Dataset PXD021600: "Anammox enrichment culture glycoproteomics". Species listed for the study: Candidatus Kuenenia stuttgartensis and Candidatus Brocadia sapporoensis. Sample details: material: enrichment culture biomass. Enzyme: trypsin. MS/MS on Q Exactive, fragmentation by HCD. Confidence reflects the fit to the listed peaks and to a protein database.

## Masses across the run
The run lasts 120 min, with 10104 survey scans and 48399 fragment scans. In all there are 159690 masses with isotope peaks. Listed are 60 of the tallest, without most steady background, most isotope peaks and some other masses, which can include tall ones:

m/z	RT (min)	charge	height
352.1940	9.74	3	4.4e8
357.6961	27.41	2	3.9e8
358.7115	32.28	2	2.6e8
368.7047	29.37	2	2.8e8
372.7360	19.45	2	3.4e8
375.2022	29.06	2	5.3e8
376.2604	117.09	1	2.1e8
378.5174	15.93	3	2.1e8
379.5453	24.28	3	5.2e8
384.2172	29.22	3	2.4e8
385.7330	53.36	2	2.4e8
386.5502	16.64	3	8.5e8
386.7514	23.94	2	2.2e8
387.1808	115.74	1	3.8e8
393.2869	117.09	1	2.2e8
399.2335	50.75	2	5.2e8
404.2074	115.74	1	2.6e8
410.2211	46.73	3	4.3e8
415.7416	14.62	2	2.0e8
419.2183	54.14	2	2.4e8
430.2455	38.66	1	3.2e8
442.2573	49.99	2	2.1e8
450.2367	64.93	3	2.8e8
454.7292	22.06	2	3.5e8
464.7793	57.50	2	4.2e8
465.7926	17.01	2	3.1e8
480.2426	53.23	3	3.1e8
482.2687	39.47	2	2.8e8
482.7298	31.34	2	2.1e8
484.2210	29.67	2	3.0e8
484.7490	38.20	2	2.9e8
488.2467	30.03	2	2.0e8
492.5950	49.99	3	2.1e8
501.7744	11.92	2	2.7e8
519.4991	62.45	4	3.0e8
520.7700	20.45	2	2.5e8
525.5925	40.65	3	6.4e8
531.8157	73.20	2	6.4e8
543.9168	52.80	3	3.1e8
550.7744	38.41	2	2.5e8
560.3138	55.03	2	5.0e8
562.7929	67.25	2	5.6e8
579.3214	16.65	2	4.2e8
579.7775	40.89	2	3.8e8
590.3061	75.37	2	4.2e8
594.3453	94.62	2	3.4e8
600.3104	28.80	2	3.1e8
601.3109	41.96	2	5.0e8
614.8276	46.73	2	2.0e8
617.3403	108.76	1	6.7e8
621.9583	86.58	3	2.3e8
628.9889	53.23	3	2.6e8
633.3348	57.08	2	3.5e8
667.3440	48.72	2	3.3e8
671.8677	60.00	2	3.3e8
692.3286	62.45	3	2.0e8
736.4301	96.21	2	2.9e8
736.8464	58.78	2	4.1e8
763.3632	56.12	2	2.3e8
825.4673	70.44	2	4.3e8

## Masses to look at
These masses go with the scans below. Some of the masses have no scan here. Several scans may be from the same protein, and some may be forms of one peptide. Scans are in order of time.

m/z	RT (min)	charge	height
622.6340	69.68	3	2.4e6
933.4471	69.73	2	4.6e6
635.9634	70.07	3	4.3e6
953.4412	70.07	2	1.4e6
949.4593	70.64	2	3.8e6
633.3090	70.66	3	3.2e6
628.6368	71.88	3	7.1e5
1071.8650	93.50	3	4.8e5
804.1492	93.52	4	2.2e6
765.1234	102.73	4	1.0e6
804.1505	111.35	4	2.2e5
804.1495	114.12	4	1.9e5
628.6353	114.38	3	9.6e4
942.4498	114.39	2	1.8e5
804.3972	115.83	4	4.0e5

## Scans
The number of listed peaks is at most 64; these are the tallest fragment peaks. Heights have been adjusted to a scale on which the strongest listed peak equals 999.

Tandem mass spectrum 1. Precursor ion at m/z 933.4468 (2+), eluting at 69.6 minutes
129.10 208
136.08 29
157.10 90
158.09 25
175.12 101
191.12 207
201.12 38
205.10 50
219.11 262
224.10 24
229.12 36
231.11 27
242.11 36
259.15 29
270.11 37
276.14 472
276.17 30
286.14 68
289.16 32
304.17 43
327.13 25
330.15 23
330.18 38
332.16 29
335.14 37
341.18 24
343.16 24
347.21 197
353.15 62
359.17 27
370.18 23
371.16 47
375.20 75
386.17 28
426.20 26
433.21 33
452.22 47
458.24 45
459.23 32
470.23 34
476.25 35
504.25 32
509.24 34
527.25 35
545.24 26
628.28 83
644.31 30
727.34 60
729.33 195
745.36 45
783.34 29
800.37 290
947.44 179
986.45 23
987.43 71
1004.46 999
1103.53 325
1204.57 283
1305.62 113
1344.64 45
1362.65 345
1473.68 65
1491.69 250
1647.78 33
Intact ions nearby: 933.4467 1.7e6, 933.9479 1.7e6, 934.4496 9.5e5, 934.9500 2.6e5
Assignment: AFGVEGTTVGFATD(-h2o)GANNR, probability 0.85
Source protein: Putative outer membrane protein (OMP) (KSMBR1_1628, Q1PZX1, Kuenenia stuttgartiensis)
Fragment ions:
129.10 208 int. GV-CO
136.08 29 n/a
157.10 90 int. GV
158.09 25 y1-NH3
175.12 101 y1
191.12 207 a2
201.12 38 int. TV
205.10 50 int. FG
219.11 262 b2
224.10 24 n/a
229.12 36 int. VE
231.11 27 n/a
242.11 36 n/a
259.15 29 n/a
270.11 37 int. ATD(-h2o)
276.14 472 b3
276.17 30 n/a
286.14 68 int. GVE
289.16 32 y2
304.17 43 int. FGV
327.13 25 int. ATD(-h2o)G
330.15 23 n/a
330.18 38 n/a
332.16 29 n/a
335.14 37 n/a
341.18 24 n/a
343.16 24 int. GVEG
347.21 197 a4
353.15 62 n/a
359.17 27 n/a
370.18 23 n/a
371.16 47 n/a
375.20 75 b4
386.17 28 n/a
426.20 26 n/a
433.21 33 int. FGVE
452.22 47 n/a
458.24 45 n/a
459.23 32 n/a
470.23 34 n/a
476.25 35 a5
504.25 32 b5
509.24 34 n/a
527.25 35 n/a
545.24 26 n/a
628.28 83 y6
644.31 30 b7-H2O
727.34 60 n/a
729.33 195 y7
745.36 45 b8-H2O
783.34 29 y8-NH3
800.37 290 y8
947.44 179 y9
986.45 23 y10-H2O
987.43 71 y10-NH3
1004.46 999 y10
1103.53 325 y11
1204.57 283 y12
1305.62 113 y13
1344.64 45 y14-H2O
1362.65 345 y14
1473.68 65 y15-H2O
1491.69 250 y15
1647.78 33 y17

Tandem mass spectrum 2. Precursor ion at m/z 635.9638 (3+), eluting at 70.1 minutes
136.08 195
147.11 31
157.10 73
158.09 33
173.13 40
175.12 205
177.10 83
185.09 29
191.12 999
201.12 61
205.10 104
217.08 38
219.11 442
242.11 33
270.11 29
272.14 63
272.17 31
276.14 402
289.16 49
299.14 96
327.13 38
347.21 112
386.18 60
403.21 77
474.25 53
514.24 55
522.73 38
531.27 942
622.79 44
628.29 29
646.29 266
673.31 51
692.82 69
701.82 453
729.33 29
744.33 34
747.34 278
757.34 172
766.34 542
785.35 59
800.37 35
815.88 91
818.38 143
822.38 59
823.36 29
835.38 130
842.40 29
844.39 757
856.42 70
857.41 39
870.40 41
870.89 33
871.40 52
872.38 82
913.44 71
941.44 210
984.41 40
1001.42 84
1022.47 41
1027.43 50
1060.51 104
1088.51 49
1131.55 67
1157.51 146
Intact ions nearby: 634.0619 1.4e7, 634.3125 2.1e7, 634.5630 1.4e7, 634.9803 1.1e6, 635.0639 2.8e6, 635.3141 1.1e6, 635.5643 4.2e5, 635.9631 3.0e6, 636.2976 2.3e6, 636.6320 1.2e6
Assignment: unknown

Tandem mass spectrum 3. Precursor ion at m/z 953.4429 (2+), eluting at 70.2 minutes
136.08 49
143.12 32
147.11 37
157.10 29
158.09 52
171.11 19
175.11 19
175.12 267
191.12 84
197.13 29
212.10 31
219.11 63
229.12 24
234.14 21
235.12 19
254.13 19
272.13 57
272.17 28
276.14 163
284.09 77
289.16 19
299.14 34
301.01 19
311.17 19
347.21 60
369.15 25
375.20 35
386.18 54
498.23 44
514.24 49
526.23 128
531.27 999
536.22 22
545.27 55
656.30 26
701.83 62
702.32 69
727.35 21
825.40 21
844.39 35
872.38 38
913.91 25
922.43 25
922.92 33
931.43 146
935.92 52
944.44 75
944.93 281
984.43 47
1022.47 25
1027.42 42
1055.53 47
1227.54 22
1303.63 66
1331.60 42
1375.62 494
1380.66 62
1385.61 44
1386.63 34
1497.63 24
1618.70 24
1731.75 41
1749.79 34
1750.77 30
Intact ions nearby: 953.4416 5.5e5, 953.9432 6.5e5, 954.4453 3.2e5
Assignment: AFGVEGTTVGFATDGANNR + a sodium ion in place of a proton (+21.982 Da) (site open), probability 0.40
Source protein: Putative outer membrane protein (OMP) (KSMBR1_1628, Q1PZX1, Kuenenia stuttgartiensis), if the peptide is right
Fragment ions:
136.08 49 n/a
143.12 32 n/a
147.11 37 n/a
157.10 29 int. GV
158.09 52 y1-NH3
171.11 19 n/a
175.11 19 n/a
175.12 267 y1
191.12 84 a2
197.13 29 n/a
212.10 31 n/a
219.11 63 b2
229.12 24 n/a
234.14 21 n/a
235.12 19 n/a
254.13 19 n/a
272.13 57 y2-NH3
272.17 28 n/a
276.14 163 b3
284.09 77 n/a
289.16 19 y2
299.14 34 n/a
301.01 19 n/a
311.17 19 n/a
347.21 60 a4
369.15 25 n/a
375.20 35 b4
386.18 54 y3-NH3
498.23 44 a5
514.24 49 y5-NH3
526.23 128 b5
531.27 999 y5
536.22 22 n/a
545.27 55 n/a
656.30 26 n/a
701.83 62 n/a
702.32 69 n/a
727.35 21 n/a
825.40 21 n/a
844.39 35 y17++
872.38 38 n/a
913.91 25 n/a
922.43 25 n/a
922.92 33 n/a
931.43 146 n/a
935.92 52 n/a
944.44 75 p-H2O++
944.93 281 p-NH3++
984.43 47 n/a
1022.47 25 y10
1027.42 42 n/a
1055.53 47 n/a
1227.54 22 n/a
1303.63 66 n/a
1331.60 42 n/a
1375.62 494 b14
1380.66 62 y14
1385.61 44 n/a
1386.63 34 n/a
1497.63 24 n/a
1618.70 24 n/a
1731.75 41 b18
1749.79 34 n/a
1750.77 30 n/a

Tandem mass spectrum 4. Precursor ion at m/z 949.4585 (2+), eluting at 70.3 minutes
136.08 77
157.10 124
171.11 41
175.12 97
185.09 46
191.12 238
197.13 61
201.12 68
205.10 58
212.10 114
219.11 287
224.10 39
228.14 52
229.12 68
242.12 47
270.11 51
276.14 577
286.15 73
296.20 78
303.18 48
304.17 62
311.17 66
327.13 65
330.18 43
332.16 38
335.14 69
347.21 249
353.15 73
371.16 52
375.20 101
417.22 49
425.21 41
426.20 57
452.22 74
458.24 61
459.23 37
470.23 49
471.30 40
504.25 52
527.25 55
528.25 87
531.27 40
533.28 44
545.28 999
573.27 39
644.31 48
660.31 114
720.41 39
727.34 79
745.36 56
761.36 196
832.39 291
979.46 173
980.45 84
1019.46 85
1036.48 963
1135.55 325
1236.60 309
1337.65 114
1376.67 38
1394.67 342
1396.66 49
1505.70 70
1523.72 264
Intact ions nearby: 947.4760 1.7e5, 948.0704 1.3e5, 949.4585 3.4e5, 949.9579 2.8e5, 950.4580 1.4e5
Against scan 1, this peptide measures about 32.02 Da heavier. The peaks in common include scan 1's b2, b3, b4 and b5. Moved by the same mass: that scan's y6 to 660.31, y7 to 761.36, y8 to 832.39, y9 to 979.46, y10 to 1036.48.
Assignment: AFGVEGTTVGFATDGANNR(me), probability 0.60
Source protein: Putative outer membrane protein (OMP) (KSMBR1_1628, Q1PZX1, Kuenenia stuttgartiensis), if the peptide is right
Fragment ions:
136.08 77 n/a
157.10 124 int. GV
171.11 41 n/a
175.12 97 n/a
185.09 46 n/a
191.12 238 a2
197.13 61 n/a
201.12 68 int. TV
205.10 58 int. FG
212.10 114 n/a
219.11 287 b2
224.10 39 n/a
228.14 52 n/a
229.12 68 int. VE
242.12 47 n/a
270.11 51 n/a
276.14 577 b3
286.15 73 n/a
296.20 78 n/a
303.18 48 y2
304.17 62 int. FGV
311.17 66 n/a
327.13 65 n/a
330.18 43 n/a
332.16 38 n/a
335.14 69 n/a
347.21 249 a4
353.15 73 n/a
371.16 52 n/a
375.20 101 b4
417.22 49 y3
425.21 41 n/a
426.20 57 n/a
452.22 74 n/a
458.24 61 n/a
459.23 37 n/a
470.23 49 n/a
471.30 40 n/a
504.25 52 b5
527.25 55 n/a
528.25 87 y5-NH3
531.27 40 n/a
533.28 44 n/a
545.28 999 y5
573.27 39 n/a
644.31 48 b7-H2O
660.31 114 y6
720.41 39 n/a
727.34 79 n/a
745.36 56 b8-H2O
761.36 196 y7
832.39 291 y8
979.46 173 y9
980.45 84 n/a
1019.46 85 y10-NH3
1036.48 963 y10
1135.55 325 y11
1236.60 309 y12
1337.65 114 y13
1376.67 38 y14-H2O
1394.67 342 y14
1396.66 49 n/a
1505.70 70 y15-H2O
1523.72 264 y15

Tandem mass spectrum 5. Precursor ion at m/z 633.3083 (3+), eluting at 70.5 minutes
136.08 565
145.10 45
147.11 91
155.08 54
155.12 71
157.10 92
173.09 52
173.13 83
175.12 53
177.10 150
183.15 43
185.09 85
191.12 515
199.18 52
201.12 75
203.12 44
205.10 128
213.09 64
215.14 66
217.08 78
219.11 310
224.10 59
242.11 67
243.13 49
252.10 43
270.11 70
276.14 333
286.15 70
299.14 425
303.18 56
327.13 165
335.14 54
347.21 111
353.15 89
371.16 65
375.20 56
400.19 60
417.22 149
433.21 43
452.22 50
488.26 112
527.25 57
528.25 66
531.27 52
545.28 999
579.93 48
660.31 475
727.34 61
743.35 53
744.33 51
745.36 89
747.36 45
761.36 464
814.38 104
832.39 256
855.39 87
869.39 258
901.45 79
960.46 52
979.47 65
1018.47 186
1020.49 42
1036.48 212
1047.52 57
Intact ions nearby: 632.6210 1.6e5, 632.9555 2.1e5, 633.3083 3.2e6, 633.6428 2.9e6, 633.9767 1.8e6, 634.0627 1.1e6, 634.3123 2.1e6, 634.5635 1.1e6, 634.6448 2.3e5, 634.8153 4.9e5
Relative to scan 1, this peptide measures about 32.02 Da heavier. The peaks in common include that scan's b2, b3 and b4. Shifted by that mass: scan 1's y6 to 660.31, y7 to 761.36, y8 to 832.39, y9 to 979.47, y10 to 1036.48.
Assignment: AFGVEGTTVGFATDGANNR(me), probability 0.75
Source protein: Putative outer membrane protein (OMP) (KSMBR1_1628, Q1PZX1, Kuenenia stuttgartiensis), if the peptide is right
Fragment ions:
136.08 565 n/a
145.10 45 int. AT-CO
147.11 91 n/a
155.08 54 int. AT-H2O
155.12 71 n/a
157.10 92 int. GV
173.09 52 int. AT
173.13 83 int. TV-CO
175.12 53 n/a
177.10 150 int. FG-CO
183.15 43 n/a
185.09 85 n/a
191.12 515 a2
199.18 52 n/a
201.12 75 int. TV
203.12 44 n/a
205.10 128 int. FG
213.09 64 n/a
215.14 66 n/a
217.08 78 int. TD
219.11 310 b2
224.10 59 n/a
242.11 67 n/a
243.13 49 n/a
252.10 43 n/a
270.11 70 n/a
276.14 333 b3
286.15 70 y2-NH3
299.14 425 n/a
303.18 56 y2
327.13 165 n/a
335.14 54 n/a
347.21 111 a4
353.15 89 n/a
371.16 65 n/a
375.20 56 b4
400.19 60 y3-NH3
417.22 149 y3
433.21 43 int. FGVE
452.22 50 n/a
488.26 112 y4
527.25 57 n/a
528.25 66 y5-NH3
531.27 52 n/a
545.28 999 y5
579.93 48 n/a
660.31 475 y6
727.34 61 n/a
743.35 53 y7-H2O
744.33 51 y7-NH3
745.36 89 b8-H2O
747.36 45 n/a
761.36 464 y7
814.38 104 y8-H2O
832.39 256 y8
855.39 87 n/a
869.39 258 n/a
901.45 79 b10-H2O
960.46 52 n/a
979.47 65 y9
1018.47 186 y10-H2O
1020.49 42 n/a
1036.48 212 y10
1047.52 57 n/a

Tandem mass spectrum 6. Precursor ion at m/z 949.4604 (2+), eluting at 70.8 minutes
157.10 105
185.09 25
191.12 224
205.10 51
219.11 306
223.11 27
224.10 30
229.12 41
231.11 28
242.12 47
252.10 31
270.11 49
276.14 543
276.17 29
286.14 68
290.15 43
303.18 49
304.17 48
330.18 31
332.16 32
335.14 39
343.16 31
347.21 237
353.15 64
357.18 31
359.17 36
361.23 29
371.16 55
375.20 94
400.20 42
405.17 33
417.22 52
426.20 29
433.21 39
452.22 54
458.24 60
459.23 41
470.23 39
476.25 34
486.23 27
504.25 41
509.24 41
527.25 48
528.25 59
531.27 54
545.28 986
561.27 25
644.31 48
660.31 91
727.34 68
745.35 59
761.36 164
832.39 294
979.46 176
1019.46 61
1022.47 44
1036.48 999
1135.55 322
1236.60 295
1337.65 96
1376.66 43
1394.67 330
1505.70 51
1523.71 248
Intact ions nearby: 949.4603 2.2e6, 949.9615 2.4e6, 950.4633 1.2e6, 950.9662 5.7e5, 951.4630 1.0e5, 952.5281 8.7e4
Relative to scan 1, this peptide measures about 32.03 Da heavier. Recurring here: scan 1's b2, b3, b4 and b5. Shifted by that mass: scan 1's y6 to 660.31, y7 to 761.36, y8 to 832.39, y9 to 979.46, y10 to 1036.48.
Assignment: AFGVEGTTVGFATDGANNR(me), probability 0.90
Source protein: Putative outer membrane protein (OMP) (KSMBR1_1628, Q1PZX1, Kuenenia stuttgartiensis)
Fragment ions:
157.10 105 int. GV
185.09 25 n/a
191.12 224 a2
205.10 51 int. FG
219.11 306 b2
223.11 27 n/a
224.10 30 n/a
229.12 41 int. VE
231.11 28 n/a
242.12 47 n/a
252.10 31 n/a
270.11 49 n/a
276.14 543 b3
276.17 29 n/a
286.14 68 int. GVE
290.15 43 n/a
303.18 49 y2
304.17 48 int. FGV
330.18 31 n/a
332.16 32 n/a
335.14 39 n/a
343.16 31 int. GVEG
347.21 237 a4
353.15 64 n/a
357.18 31 n/a
359.17 36 n/a
361.23 29 n/a
371.16 55 n/a
375.20 94 b4
400.20 42 y3-NH3
405.17 33 n/a
417.22 52 y3
426.20 29 n/a
433.21 39 int. FGVE
452.22 54 n/a
458.24 60 n/a
459.23 41 n/a
470.23 39 n/a
476.25 34 a5
486.23 27 b5-H2O
504.25 41 b5
509.24 41 n/a
527.25 48 n/a
528.25 59 y5-NH3
531.27 54 n/a
545.28 986 y5
561.27 25 b6
644.31 48 b7-H2O
660.31 91 y6
727.34 68 n/a
745.35 59 b8-H2O
761.36 164 y7
832.39 294 y8
979.46 176 y9
1019.46 61 y10-NH3
1022.47 44 n/a
1036.48 999 y10
1135.55 322 y11
1236.60 295 y12
1337.65 96 y13
1376.66 43 y14-H2O
1394.67 330 y14
1505.70 51 y15-H2O
1523.71 248 y15

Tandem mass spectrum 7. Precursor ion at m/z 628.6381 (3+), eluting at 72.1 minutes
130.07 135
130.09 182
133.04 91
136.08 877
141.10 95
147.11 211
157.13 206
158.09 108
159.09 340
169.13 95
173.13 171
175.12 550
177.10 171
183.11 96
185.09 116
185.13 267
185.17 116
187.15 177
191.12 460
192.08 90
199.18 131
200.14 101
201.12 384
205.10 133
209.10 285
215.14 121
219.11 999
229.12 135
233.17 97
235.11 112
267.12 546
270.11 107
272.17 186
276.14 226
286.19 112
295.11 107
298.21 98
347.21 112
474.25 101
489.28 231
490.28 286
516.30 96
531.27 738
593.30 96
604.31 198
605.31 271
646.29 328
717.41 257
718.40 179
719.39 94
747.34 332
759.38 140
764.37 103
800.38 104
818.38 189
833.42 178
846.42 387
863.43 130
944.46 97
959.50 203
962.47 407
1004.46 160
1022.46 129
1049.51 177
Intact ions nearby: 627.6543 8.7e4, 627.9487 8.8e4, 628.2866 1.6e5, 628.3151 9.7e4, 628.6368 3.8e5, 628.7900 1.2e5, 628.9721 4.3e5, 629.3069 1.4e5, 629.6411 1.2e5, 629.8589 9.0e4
Compared with scan 6, this peptide measures about 14.01 Da lighter. The peaks in common include scan 6's b2 and b3. Moved by the same mass: scan 6's y5 to 531.27, y6 to 646.29, y7 to 747.34, y8 to 818.38.
Assignment: AFGVEGTTVGFATDGANNR, probability 0.99
Source protein: Putative outer membrane protein (OMP) (KSMBR1_1628, Q1PZX1, Kuenenia stuttgartiensis)
Fragment ions:
130.07 135 n/a
130.09 182 n/a
133.04 91 n/a
136.08 877 n/a
141.10 95 n/a
147.11 211 n/a
157.13 206 n/a
158.09 108 y1-NH3
159.09 340 n/a
169.13 95 n/a
173.13 171 n/a
175.12 550 y1
177.10 171 n/a
183.11 96 n/a
185.09 116 n/a
185.13 267 n/a
185.17 116 n/a
187.15 177 n/a
191.12 460 a2
192.08 90 n/a
199.18 131 n/a
200.14 101 n/a
201.12 384 n/a
205.10 133 n/a
209.10 285 n/a
215.14 121 n/a
219.11 999 b2
229.12 135 n/a
233.17 97 n/a
235.11 112 n/a
267.12 546 n/a
270.11 107 n/a
272.17 186 n/a
276.14 226 b3
286.19 112 n/a
295.11 107 n/a
298.21 98 n/a
347.21 112 n/a
474.25 101 y4
489.28 231 n/a
490.28 286 n/a
516.30 96 n/a
531.27 738 y5
593.30 96 n/a
604.31 198 n/a
605.31 271 n/a
646.29 328 y6
717.41 257 n/a
718.40 179 n/a
719.39 94 n/a
747.34 332 y7
759.38 140 n/a
764.37 103 n/a
800.38 104 y8-H2O
818.38 189 y8
833.42 178 n/a
846.42 387 n/a
863.43 130 n/a
944.46 97 n/a
959.50 203 n/a
962.47 407 n/a
1004.46 160 y10-H2O
1022.46 129 n/a
1049.51 177 n/a

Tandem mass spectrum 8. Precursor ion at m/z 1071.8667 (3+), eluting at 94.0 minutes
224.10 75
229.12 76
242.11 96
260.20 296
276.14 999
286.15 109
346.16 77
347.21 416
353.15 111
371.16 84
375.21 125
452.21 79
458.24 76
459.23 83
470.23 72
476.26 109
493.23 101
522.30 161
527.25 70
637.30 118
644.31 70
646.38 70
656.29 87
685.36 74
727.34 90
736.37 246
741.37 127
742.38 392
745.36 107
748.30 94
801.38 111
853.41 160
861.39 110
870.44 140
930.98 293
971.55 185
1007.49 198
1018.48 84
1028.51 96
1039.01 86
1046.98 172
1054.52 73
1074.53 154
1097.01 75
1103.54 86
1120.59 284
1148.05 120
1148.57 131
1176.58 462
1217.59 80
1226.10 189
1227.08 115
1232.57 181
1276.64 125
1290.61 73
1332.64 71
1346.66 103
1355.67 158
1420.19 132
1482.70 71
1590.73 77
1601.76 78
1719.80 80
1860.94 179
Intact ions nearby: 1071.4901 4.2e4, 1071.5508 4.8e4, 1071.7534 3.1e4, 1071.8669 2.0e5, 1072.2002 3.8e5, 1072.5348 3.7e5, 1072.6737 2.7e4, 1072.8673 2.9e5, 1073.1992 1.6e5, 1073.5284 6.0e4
Against scan 6, the neutral mass is about 1315.67 Da heavier. The peaks in common include scan 6's b3 and b4. Shifted by that mass: scan 6's y5 to 1860.94 (y16 here).
Assignment: AFGVEGTTVGFATDGANNRIDIHQGYFDLK, probability 0.99
Source protein: Putative outer membrane protein (OMP) (KSMBR1_1628, Q1PZX1, Kuenenia stuttgartiensis)
Fragment ions:
224.10 75 n/a
229.12 76 int. VE
242.11 96 n/a
260.20 296 y2
276.14 999 b3
286.15 109 n/a
346.16 77 n/a
347.21 416 a4
353.15 111 n/a
371.16 84 n/a
375.21 125 b4
452.21 79 n/a
458.24 76 n/a
459.23 83 n/a
470.23 72 n/a
476.26 109 n/a
493.23 101 n/a
522.30 161 y4
527.25 70 n/a
637.30 118 n/a
644.31 70 b7-H2O
646.38 70 n/a
656.29 87 n/a
685.36 74 y5
727.34 90 n/a
736.37 246 n/a
741.37 127 n/a
742.38 392 y6
745.36 107 b8-H2O
748.30 94 n/a
801.38 111 n/a
853.41 160 y7-NH3
861.39 110 n/a
870.44 140 y7
930.98 293 y16++
971.55 185 n/a
1007.49 198 y8
1018.48 84 n/a
1028.51 96 n/a
1039.01 86 y18++
1046.98 172 n/a
1054.52 73 n/a
1074.53 154 y19++
1097.01 75 n/a
1103.54 86 n/a
1120.59 284 y9
1148.05 120 n/a
1148.57 131 n/a
1176.58 462 y21++
1217.59 80 y10-H2O
1226.10 189 y22++
1227.08 115 n/a
1232.57 181 n/a
1276.64 125 y23++
1290.61 73 n/a
1332.64 71 n/a
1346.66 103 b26++
1355.67 158 y25++
1420.19 132 b27++
1482.70 71 n/a
1590.73 77 n/a
1601.76 78 n/a
1719.80 80 n/a
1860.94 179 y16

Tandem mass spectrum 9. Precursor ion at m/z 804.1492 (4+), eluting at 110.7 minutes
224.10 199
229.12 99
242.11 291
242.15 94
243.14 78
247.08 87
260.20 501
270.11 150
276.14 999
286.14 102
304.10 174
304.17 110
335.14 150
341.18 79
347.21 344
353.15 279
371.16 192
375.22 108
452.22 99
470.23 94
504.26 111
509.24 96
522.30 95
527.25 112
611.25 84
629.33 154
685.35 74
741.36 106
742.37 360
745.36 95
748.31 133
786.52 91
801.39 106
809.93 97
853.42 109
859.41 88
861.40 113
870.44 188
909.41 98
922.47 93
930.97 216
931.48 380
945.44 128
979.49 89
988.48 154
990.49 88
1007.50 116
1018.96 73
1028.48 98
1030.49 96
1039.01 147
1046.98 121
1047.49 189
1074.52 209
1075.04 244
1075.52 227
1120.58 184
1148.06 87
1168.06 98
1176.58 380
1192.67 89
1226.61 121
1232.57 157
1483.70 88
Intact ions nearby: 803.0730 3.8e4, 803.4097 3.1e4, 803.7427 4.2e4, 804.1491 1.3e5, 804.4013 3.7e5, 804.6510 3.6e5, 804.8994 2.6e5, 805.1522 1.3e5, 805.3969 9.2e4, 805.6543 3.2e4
Same neutral mass as scan 8, at another charge, but 17 min later. Shared peaks include scan 8's y6, y7, y8, y9, y16++, y18++, y19++ and y21++.
Assignment: AFGVEGTTVGFATDGANNRIDIHQGYFDLK, probability 0.99
Source protein: Putative outer membrane protein (OMP) (KSMBR1_1628, Q1PZX1, Kuenenia stuttgartiensis)
Fragment ions:
224.10 199 n/a
229.12 99 int. VE
242.11 291 n/a
242.15 94 n/a
243.14 78 n/a
247.08 87 n/a
260.20 501 y2
270.11 150 n/a
276.14 999 b3
286.14 102 n/a
304.10 174 n/a
304.17 110 int. FGV
335.14 150 n/a
341.18 79 n/a
347.21 344 n/a
353.15 279 n/a
371.16 192 n/a
375.22 108 y3
452.22 99 n/a
470.23 94 n/a
504.26 111 y8++
509.24 96 n/a
522.30 95 y4
527.25 112 n/a
611.25 84 n/a
629.33 154 n/a
685.35 74 y5
741.36 106 n/a
742.37 360 y6
745.36 95 b8-H2O
748.31 133 n/a
786.52 91 n/a
801.39 106 n/a
809.93 97 y13++
853.42 109 y7-NH3
859.41 88 n/a
861.40 113 n/a
870.44 188 y7
909.41 98 n/a
922.47 93 y16-NH3++
930.97 216 y16++
931.48 380 y16++ M+1
945.44 128 n/a
979.49 89 y17-H2O++
988.48 154 y17++
990.49 88 y8-NH3
1007.50 116 y8
1018.96 73 n/a
1028.48 98 n/a
1030.49 96 y18-NH3++
1039.01 147 y18++
1046.98 121 n/a
1047.49 189 b21++
1074.52 209 y19++
1075.04 244 n/a
1075.52 227 n/a
1120.58 184 y9
1148.06 87 y20++
1168.06 98 y21-NH3++
1176.58 380 y21++
1192.67 89 n/a
1226.61 121 n/a
1232.57 157 n/a
1483.70 88 n/a

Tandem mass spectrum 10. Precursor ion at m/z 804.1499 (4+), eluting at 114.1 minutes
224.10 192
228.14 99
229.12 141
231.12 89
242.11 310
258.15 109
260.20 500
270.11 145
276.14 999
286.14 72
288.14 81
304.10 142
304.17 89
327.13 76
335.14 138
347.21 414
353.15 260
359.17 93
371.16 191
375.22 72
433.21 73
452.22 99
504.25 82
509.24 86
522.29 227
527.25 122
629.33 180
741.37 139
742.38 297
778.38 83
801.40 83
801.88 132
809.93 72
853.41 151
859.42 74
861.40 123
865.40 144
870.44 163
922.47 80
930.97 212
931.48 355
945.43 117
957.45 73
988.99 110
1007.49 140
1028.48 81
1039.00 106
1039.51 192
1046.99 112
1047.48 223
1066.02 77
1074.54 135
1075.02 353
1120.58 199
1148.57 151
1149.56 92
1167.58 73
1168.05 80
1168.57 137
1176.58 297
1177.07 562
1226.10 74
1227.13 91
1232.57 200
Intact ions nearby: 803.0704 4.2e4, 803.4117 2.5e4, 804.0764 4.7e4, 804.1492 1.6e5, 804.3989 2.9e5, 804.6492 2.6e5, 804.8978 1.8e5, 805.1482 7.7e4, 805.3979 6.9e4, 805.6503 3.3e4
Same precursor as scan 9, but 3 min later. Recurring here: scan 9's y7, y8, y9, y13++, y16++, y18++, y19++ and y21++.
Assignment: AFGVEGTTVGFATDGANNRIDIHQGYFDLK, probability 0.99
Source protein: Putative outer membrane protein (OMP) (KSMBR1_1628, Q1PZX1, Kuenenia stuttgartiensis)
Fragment ions:
224.10 192 n/a
228.14 99 n/a
229.12 141 n/a
231.12 89 n/a
242.11 310 n/a
258.15 109 int. TVG
260.20 500 y2
270.11 145 n/a
276.14 999 b3
286.14 72 int. GVE
288.14 81 n/a
304.10 142 n/a
304.17 89 int. FGV
327.13 76 n/a
335.14 138 n/a
347.21 414 n/a
353.15 260 n/a
359.17 93 n/a
371.16 191 n/a
375.22 72 y3
433.21 73 n/a
452.22 99 n/a
504.25 82 b5
509.24 86 n/a
522.29 227 y4
527.25 122 n/a
629.33 180 n/a
741.37 139 n/a
742.38 297 y6
778.38 83 n/a
801.40 83 y13-NH3++
801.88 132 n/a
809.93 72 y13++
853.41 151 y7-NH3
859.42 74 n/a
861.40 123 n/a
865.40 144 n/a
870.44 163 y7
922.47 80 y16-NH3++
930.97 212 y16++
931.48 355 n/a
945.43 117 n/a
957.45 73 n/a
988.99 110 n/a
1007.49 140 y8
1028.48 81 n/a
1039.00 106 y18++
1039.51 192 n/a
1046.99 112 n/a
1047.48 223 b21++
1066.02 77 y19-NH3++
1074.54 135 y19++
1075.02 353 n/a
1120.58 199 y9
1148.57 151 n/a
1149.56 92 n/a
1167.58 73 y21-H2O++
1168.05 80 y21-NH3++
1168.57 137 n/a
1176.58 297 y21++
1177.07 562 y21++ M+1
1226.10 74 y22++
1227.13 91 n/a
1232.57 200 n/a

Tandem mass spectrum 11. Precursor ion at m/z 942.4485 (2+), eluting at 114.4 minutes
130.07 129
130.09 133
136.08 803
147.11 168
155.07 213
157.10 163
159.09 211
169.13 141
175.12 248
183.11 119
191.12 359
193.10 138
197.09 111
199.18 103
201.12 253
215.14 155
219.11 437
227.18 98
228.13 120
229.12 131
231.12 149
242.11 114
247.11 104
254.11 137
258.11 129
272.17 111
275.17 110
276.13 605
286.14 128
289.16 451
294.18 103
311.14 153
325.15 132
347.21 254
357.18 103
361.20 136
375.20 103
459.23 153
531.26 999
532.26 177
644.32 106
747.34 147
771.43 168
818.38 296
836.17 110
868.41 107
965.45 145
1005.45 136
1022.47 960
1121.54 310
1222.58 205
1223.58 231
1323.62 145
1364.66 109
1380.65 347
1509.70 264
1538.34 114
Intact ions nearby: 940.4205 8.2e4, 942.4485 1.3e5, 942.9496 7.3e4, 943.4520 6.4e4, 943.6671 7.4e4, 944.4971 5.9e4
The same neutral mass as scan 7, at another charge, but 42 min later. The peaks in common include that scan's b2, b3, y1, y5, y7 and y8.
Assignment: AFGVEGTTVGFATDGANNR, probability 0.99
Source protein: Putative outer membrane protein (OMP) (KSMBR1_1628, Q1PZX1, Kuenenia stuttgartiensis)
Fragment ions:
130.07 129 n/a
130.09 133 n/a
136.08 803 n/a
147.11 168 n/a
155.07 213 n/a
157.10 163 int. GV
159.09 211 n/a
169.13 141 n/a
175.12 248 y1
183.11 119 int. TV-H2O
191.12 359 a2
193.10 138 n/a
197.09 111 n/a
199.18 103 n/a
201.12 253 int. TV
215.14 155 n/a
219.11 437 b2
227.18 98 n/a
228.13 120 n/a
229.12 131 int. VE
231.12 149 n/a
242.11 114 n/a
247.11 104 n/a
254.11 137 n/a
258.11 129 n/a
272.17 111 n/a
275.17 110 n/a
276.13 605 b3
286.14 128 int. GVE
289.16 451 y2
294.18 103 n/a
311.14 153 n/a
325.15 132 n/a
347.21 254 a4
357.18 103 n/a
361.20 136 n/a
375.20 103 b4
459.23 153 n/a
531.26 999 y5
532.26 177 n/a
644.32 106 n/a
747.34 147 y7
771.43 168 n/a
818.38 296 y8
836.17 110 n/a
868.41 107 n/a
965.45 145 y9
1005.45 136 y10-NH3
1022.47 960 y10
1121.54 310 y11
1222.58 205 y12
1223.58 231 y12 M+1
1323.62 145 y13
1364.66 109 n/a
1380.65 347 y14
1509.70 264 y15
1538.34 114 n/a

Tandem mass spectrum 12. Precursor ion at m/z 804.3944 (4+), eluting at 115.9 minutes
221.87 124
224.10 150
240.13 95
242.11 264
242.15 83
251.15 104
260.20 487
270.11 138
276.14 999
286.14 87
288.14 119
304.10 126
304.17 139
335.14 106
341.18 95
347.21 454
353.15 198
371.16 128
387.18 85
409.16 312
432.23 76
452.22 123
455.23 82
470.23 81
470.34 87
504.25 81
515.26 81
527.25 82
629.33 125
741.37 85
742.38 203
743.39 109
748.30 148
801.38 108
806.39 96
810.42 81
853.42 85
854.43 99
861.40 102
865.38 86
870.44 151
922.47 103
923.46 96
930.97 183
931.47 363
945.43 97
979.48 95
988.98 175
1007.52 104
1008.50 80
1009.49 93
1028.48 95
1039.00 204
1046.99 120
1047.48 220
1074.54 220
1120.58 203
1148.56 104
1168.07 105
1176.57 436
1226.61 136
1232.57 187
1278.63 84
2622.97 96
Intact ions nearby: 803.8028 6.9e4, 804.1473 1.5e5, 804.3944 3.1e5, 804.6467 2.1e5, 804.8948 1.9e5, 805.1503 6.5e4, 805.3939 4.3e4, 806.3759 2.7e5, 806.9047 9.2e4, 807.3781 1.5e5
Relative to scan 8, the neutral mass is about 0.97 Da heavier. The peaks in common include scan 8's b3, y2, y6, y7 and y9. Shifted by that mass, divided by the ion's charge: that scan's y16++ to 931.47, y22++ to 1226.61.
Assignment: AFGVEGTTVGFATDGANN(deam)RIDIHQGYFDLK, probability 0.80 / AFGVEGTTVGFATDGAN(deam)NRIDIHQGYFDLK, probability 0.05
The site of the modification is ambiguous.
Source protein: Putative outer membrane protein (OMP) (KSMBR1_1628, Q1PZX1, Kuenenia stuttgartiensis)
Fragment ions (best match):
221.87 124 n/a
224.10 150 n/a
240.13 95 n/a
242.11 264 n/a
242.15 83 n/a
251.15 104 n/a
260.20 487 y2
270.11 138 n/a
276.14 999 b3
286.14 87 int. GVE
288.14 119 n/a
304.10 126 n/a
304.17 139 int. FGV
335.14 106 n/a
341.18 95 n/a
347.21 454 n/a
353.15 198 n/a
371.16 128 n/a
387.18 85 n/a
409.16 312 n/a
432.23 76 n/a
452.22 123 n/a
455.23 82 n/a
470.23 81 n/a
470.34 87 n/a
504.25 81 b5
515.26 81 n/a
527.25 82 n/a
629.33 125 n/a
741.37 85 n/a
742.38 203 y6
743.39 109 n/a
748.30 148 n/a
801.38 108 n/a
806.39 96 n/a
810.42 81 y13++
853.42 85 y7-NH3
854.43 99 n/a
861.40 102 n/a
865.38 86 n/a
870.44 151 y7
922.47 103 y16-H2O++
923.46 96 n/a
930.97 183 n/a
931.47 363 y16++
945.43 97 n/a
979.48 95 n/a
988.98 175 y17++
1007.52 104 n/a
1008.50 80 n/a
1009.49 93 n/a
1028.48 95 n/a
1039.00 204 b21-H2O++
1046.99 120 n/a
1047.48 220 n/a
1074.54 220 n/a
1120.58 203 y9
1148.56 104 y20++
1168.07 105 y21-H2O++
1176.57 436 n/a
1226.61 136 y22++
1232.57 187 n/a
1278.63 84 n/a
2622.97 96 n/a

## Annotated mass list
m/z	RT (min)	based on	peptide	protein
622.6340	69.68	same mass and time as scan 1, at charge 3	AFGVEGTTVGFATD(-h2o)GANNR	Putative outer membrane protein (OMP) (Q1PZX1)
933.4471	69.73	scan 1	AFGVEGTTVGFATD(-h2o)GANNR	Putative outer membrane protein (OMP) (Q1PZX1)
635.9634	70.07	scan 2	unknown	-
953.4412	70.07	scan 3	AFGVEGTTVGFATDGANNR + a sodium ion in place of a proton (+21.982 Da) (site open) (only a guess)	Putative outer membrane protein (OMP) (Q1PZX1), if the peptide is right
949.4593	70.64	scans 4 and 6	AFGVEGTTVGFATDGANNR(me)	Putative outer membrane protein (OMP) (Q1PZX1)
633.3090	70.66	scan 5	AFGVEGTTVGFATDGANNR(me) (uncertain)	Putative outer membrane protein (OMP) (Q1PZX1), if the peptide is right
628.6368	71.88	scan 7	AFGVEGTTVGFATDGANNR	Putative outer membrane protein (OMP) (Q1PZX1)
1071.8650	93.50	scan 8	AFGVEGTTVGFATDGANNRIDIHQGYFDLK	Putative outer membrane protein (OMP) (Q1PZX1)
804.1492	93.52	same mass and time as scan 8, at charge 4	AFGVEGTTVGFATDGANNRIDIHQGYFDLK	Putative outer membrane protein (OMP) (Q1PZX1)
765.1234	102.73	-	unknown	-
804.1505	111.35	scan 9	AFGVEGTTVGFATDGANNRIDIHQGYFDLK	Putative outer membrane protein (OMP) (Q1PZX1)
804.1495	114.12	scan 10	AFGVEGTTVGFATDGANNRIDIHQGYFDLK	Putative outer membrane protein (OMP) (Q1PZX1)
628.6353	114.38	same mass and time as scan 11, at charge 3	AFGVEGTTVGFATDGANNR	Putative outer membrane protein (OMP) (Q1PZX1)
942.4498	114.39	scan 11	AFGVEGTTVGFATDGANNR	Putative outer membrane protein (OMP) (Q1PZX1)
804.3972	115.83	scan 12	AFGVEGTTVGFATDGANN(deam)RIDIHQGYFDLK (site uncertain)	Putative outer membrane protein (OMP) (Q1PZX1)

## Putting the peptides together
- Scans 1, 6, 7, 8, 9, 10, 11 and 12: 2 peptides of Putative outer membrane protein (OMP) (KSMBR1_1628, Q1PZX1, Kuenenia stuttgartiensis). These scans cover residues 197-226 of its 556 residues. Scans 3, 4 and 5 may belong here too.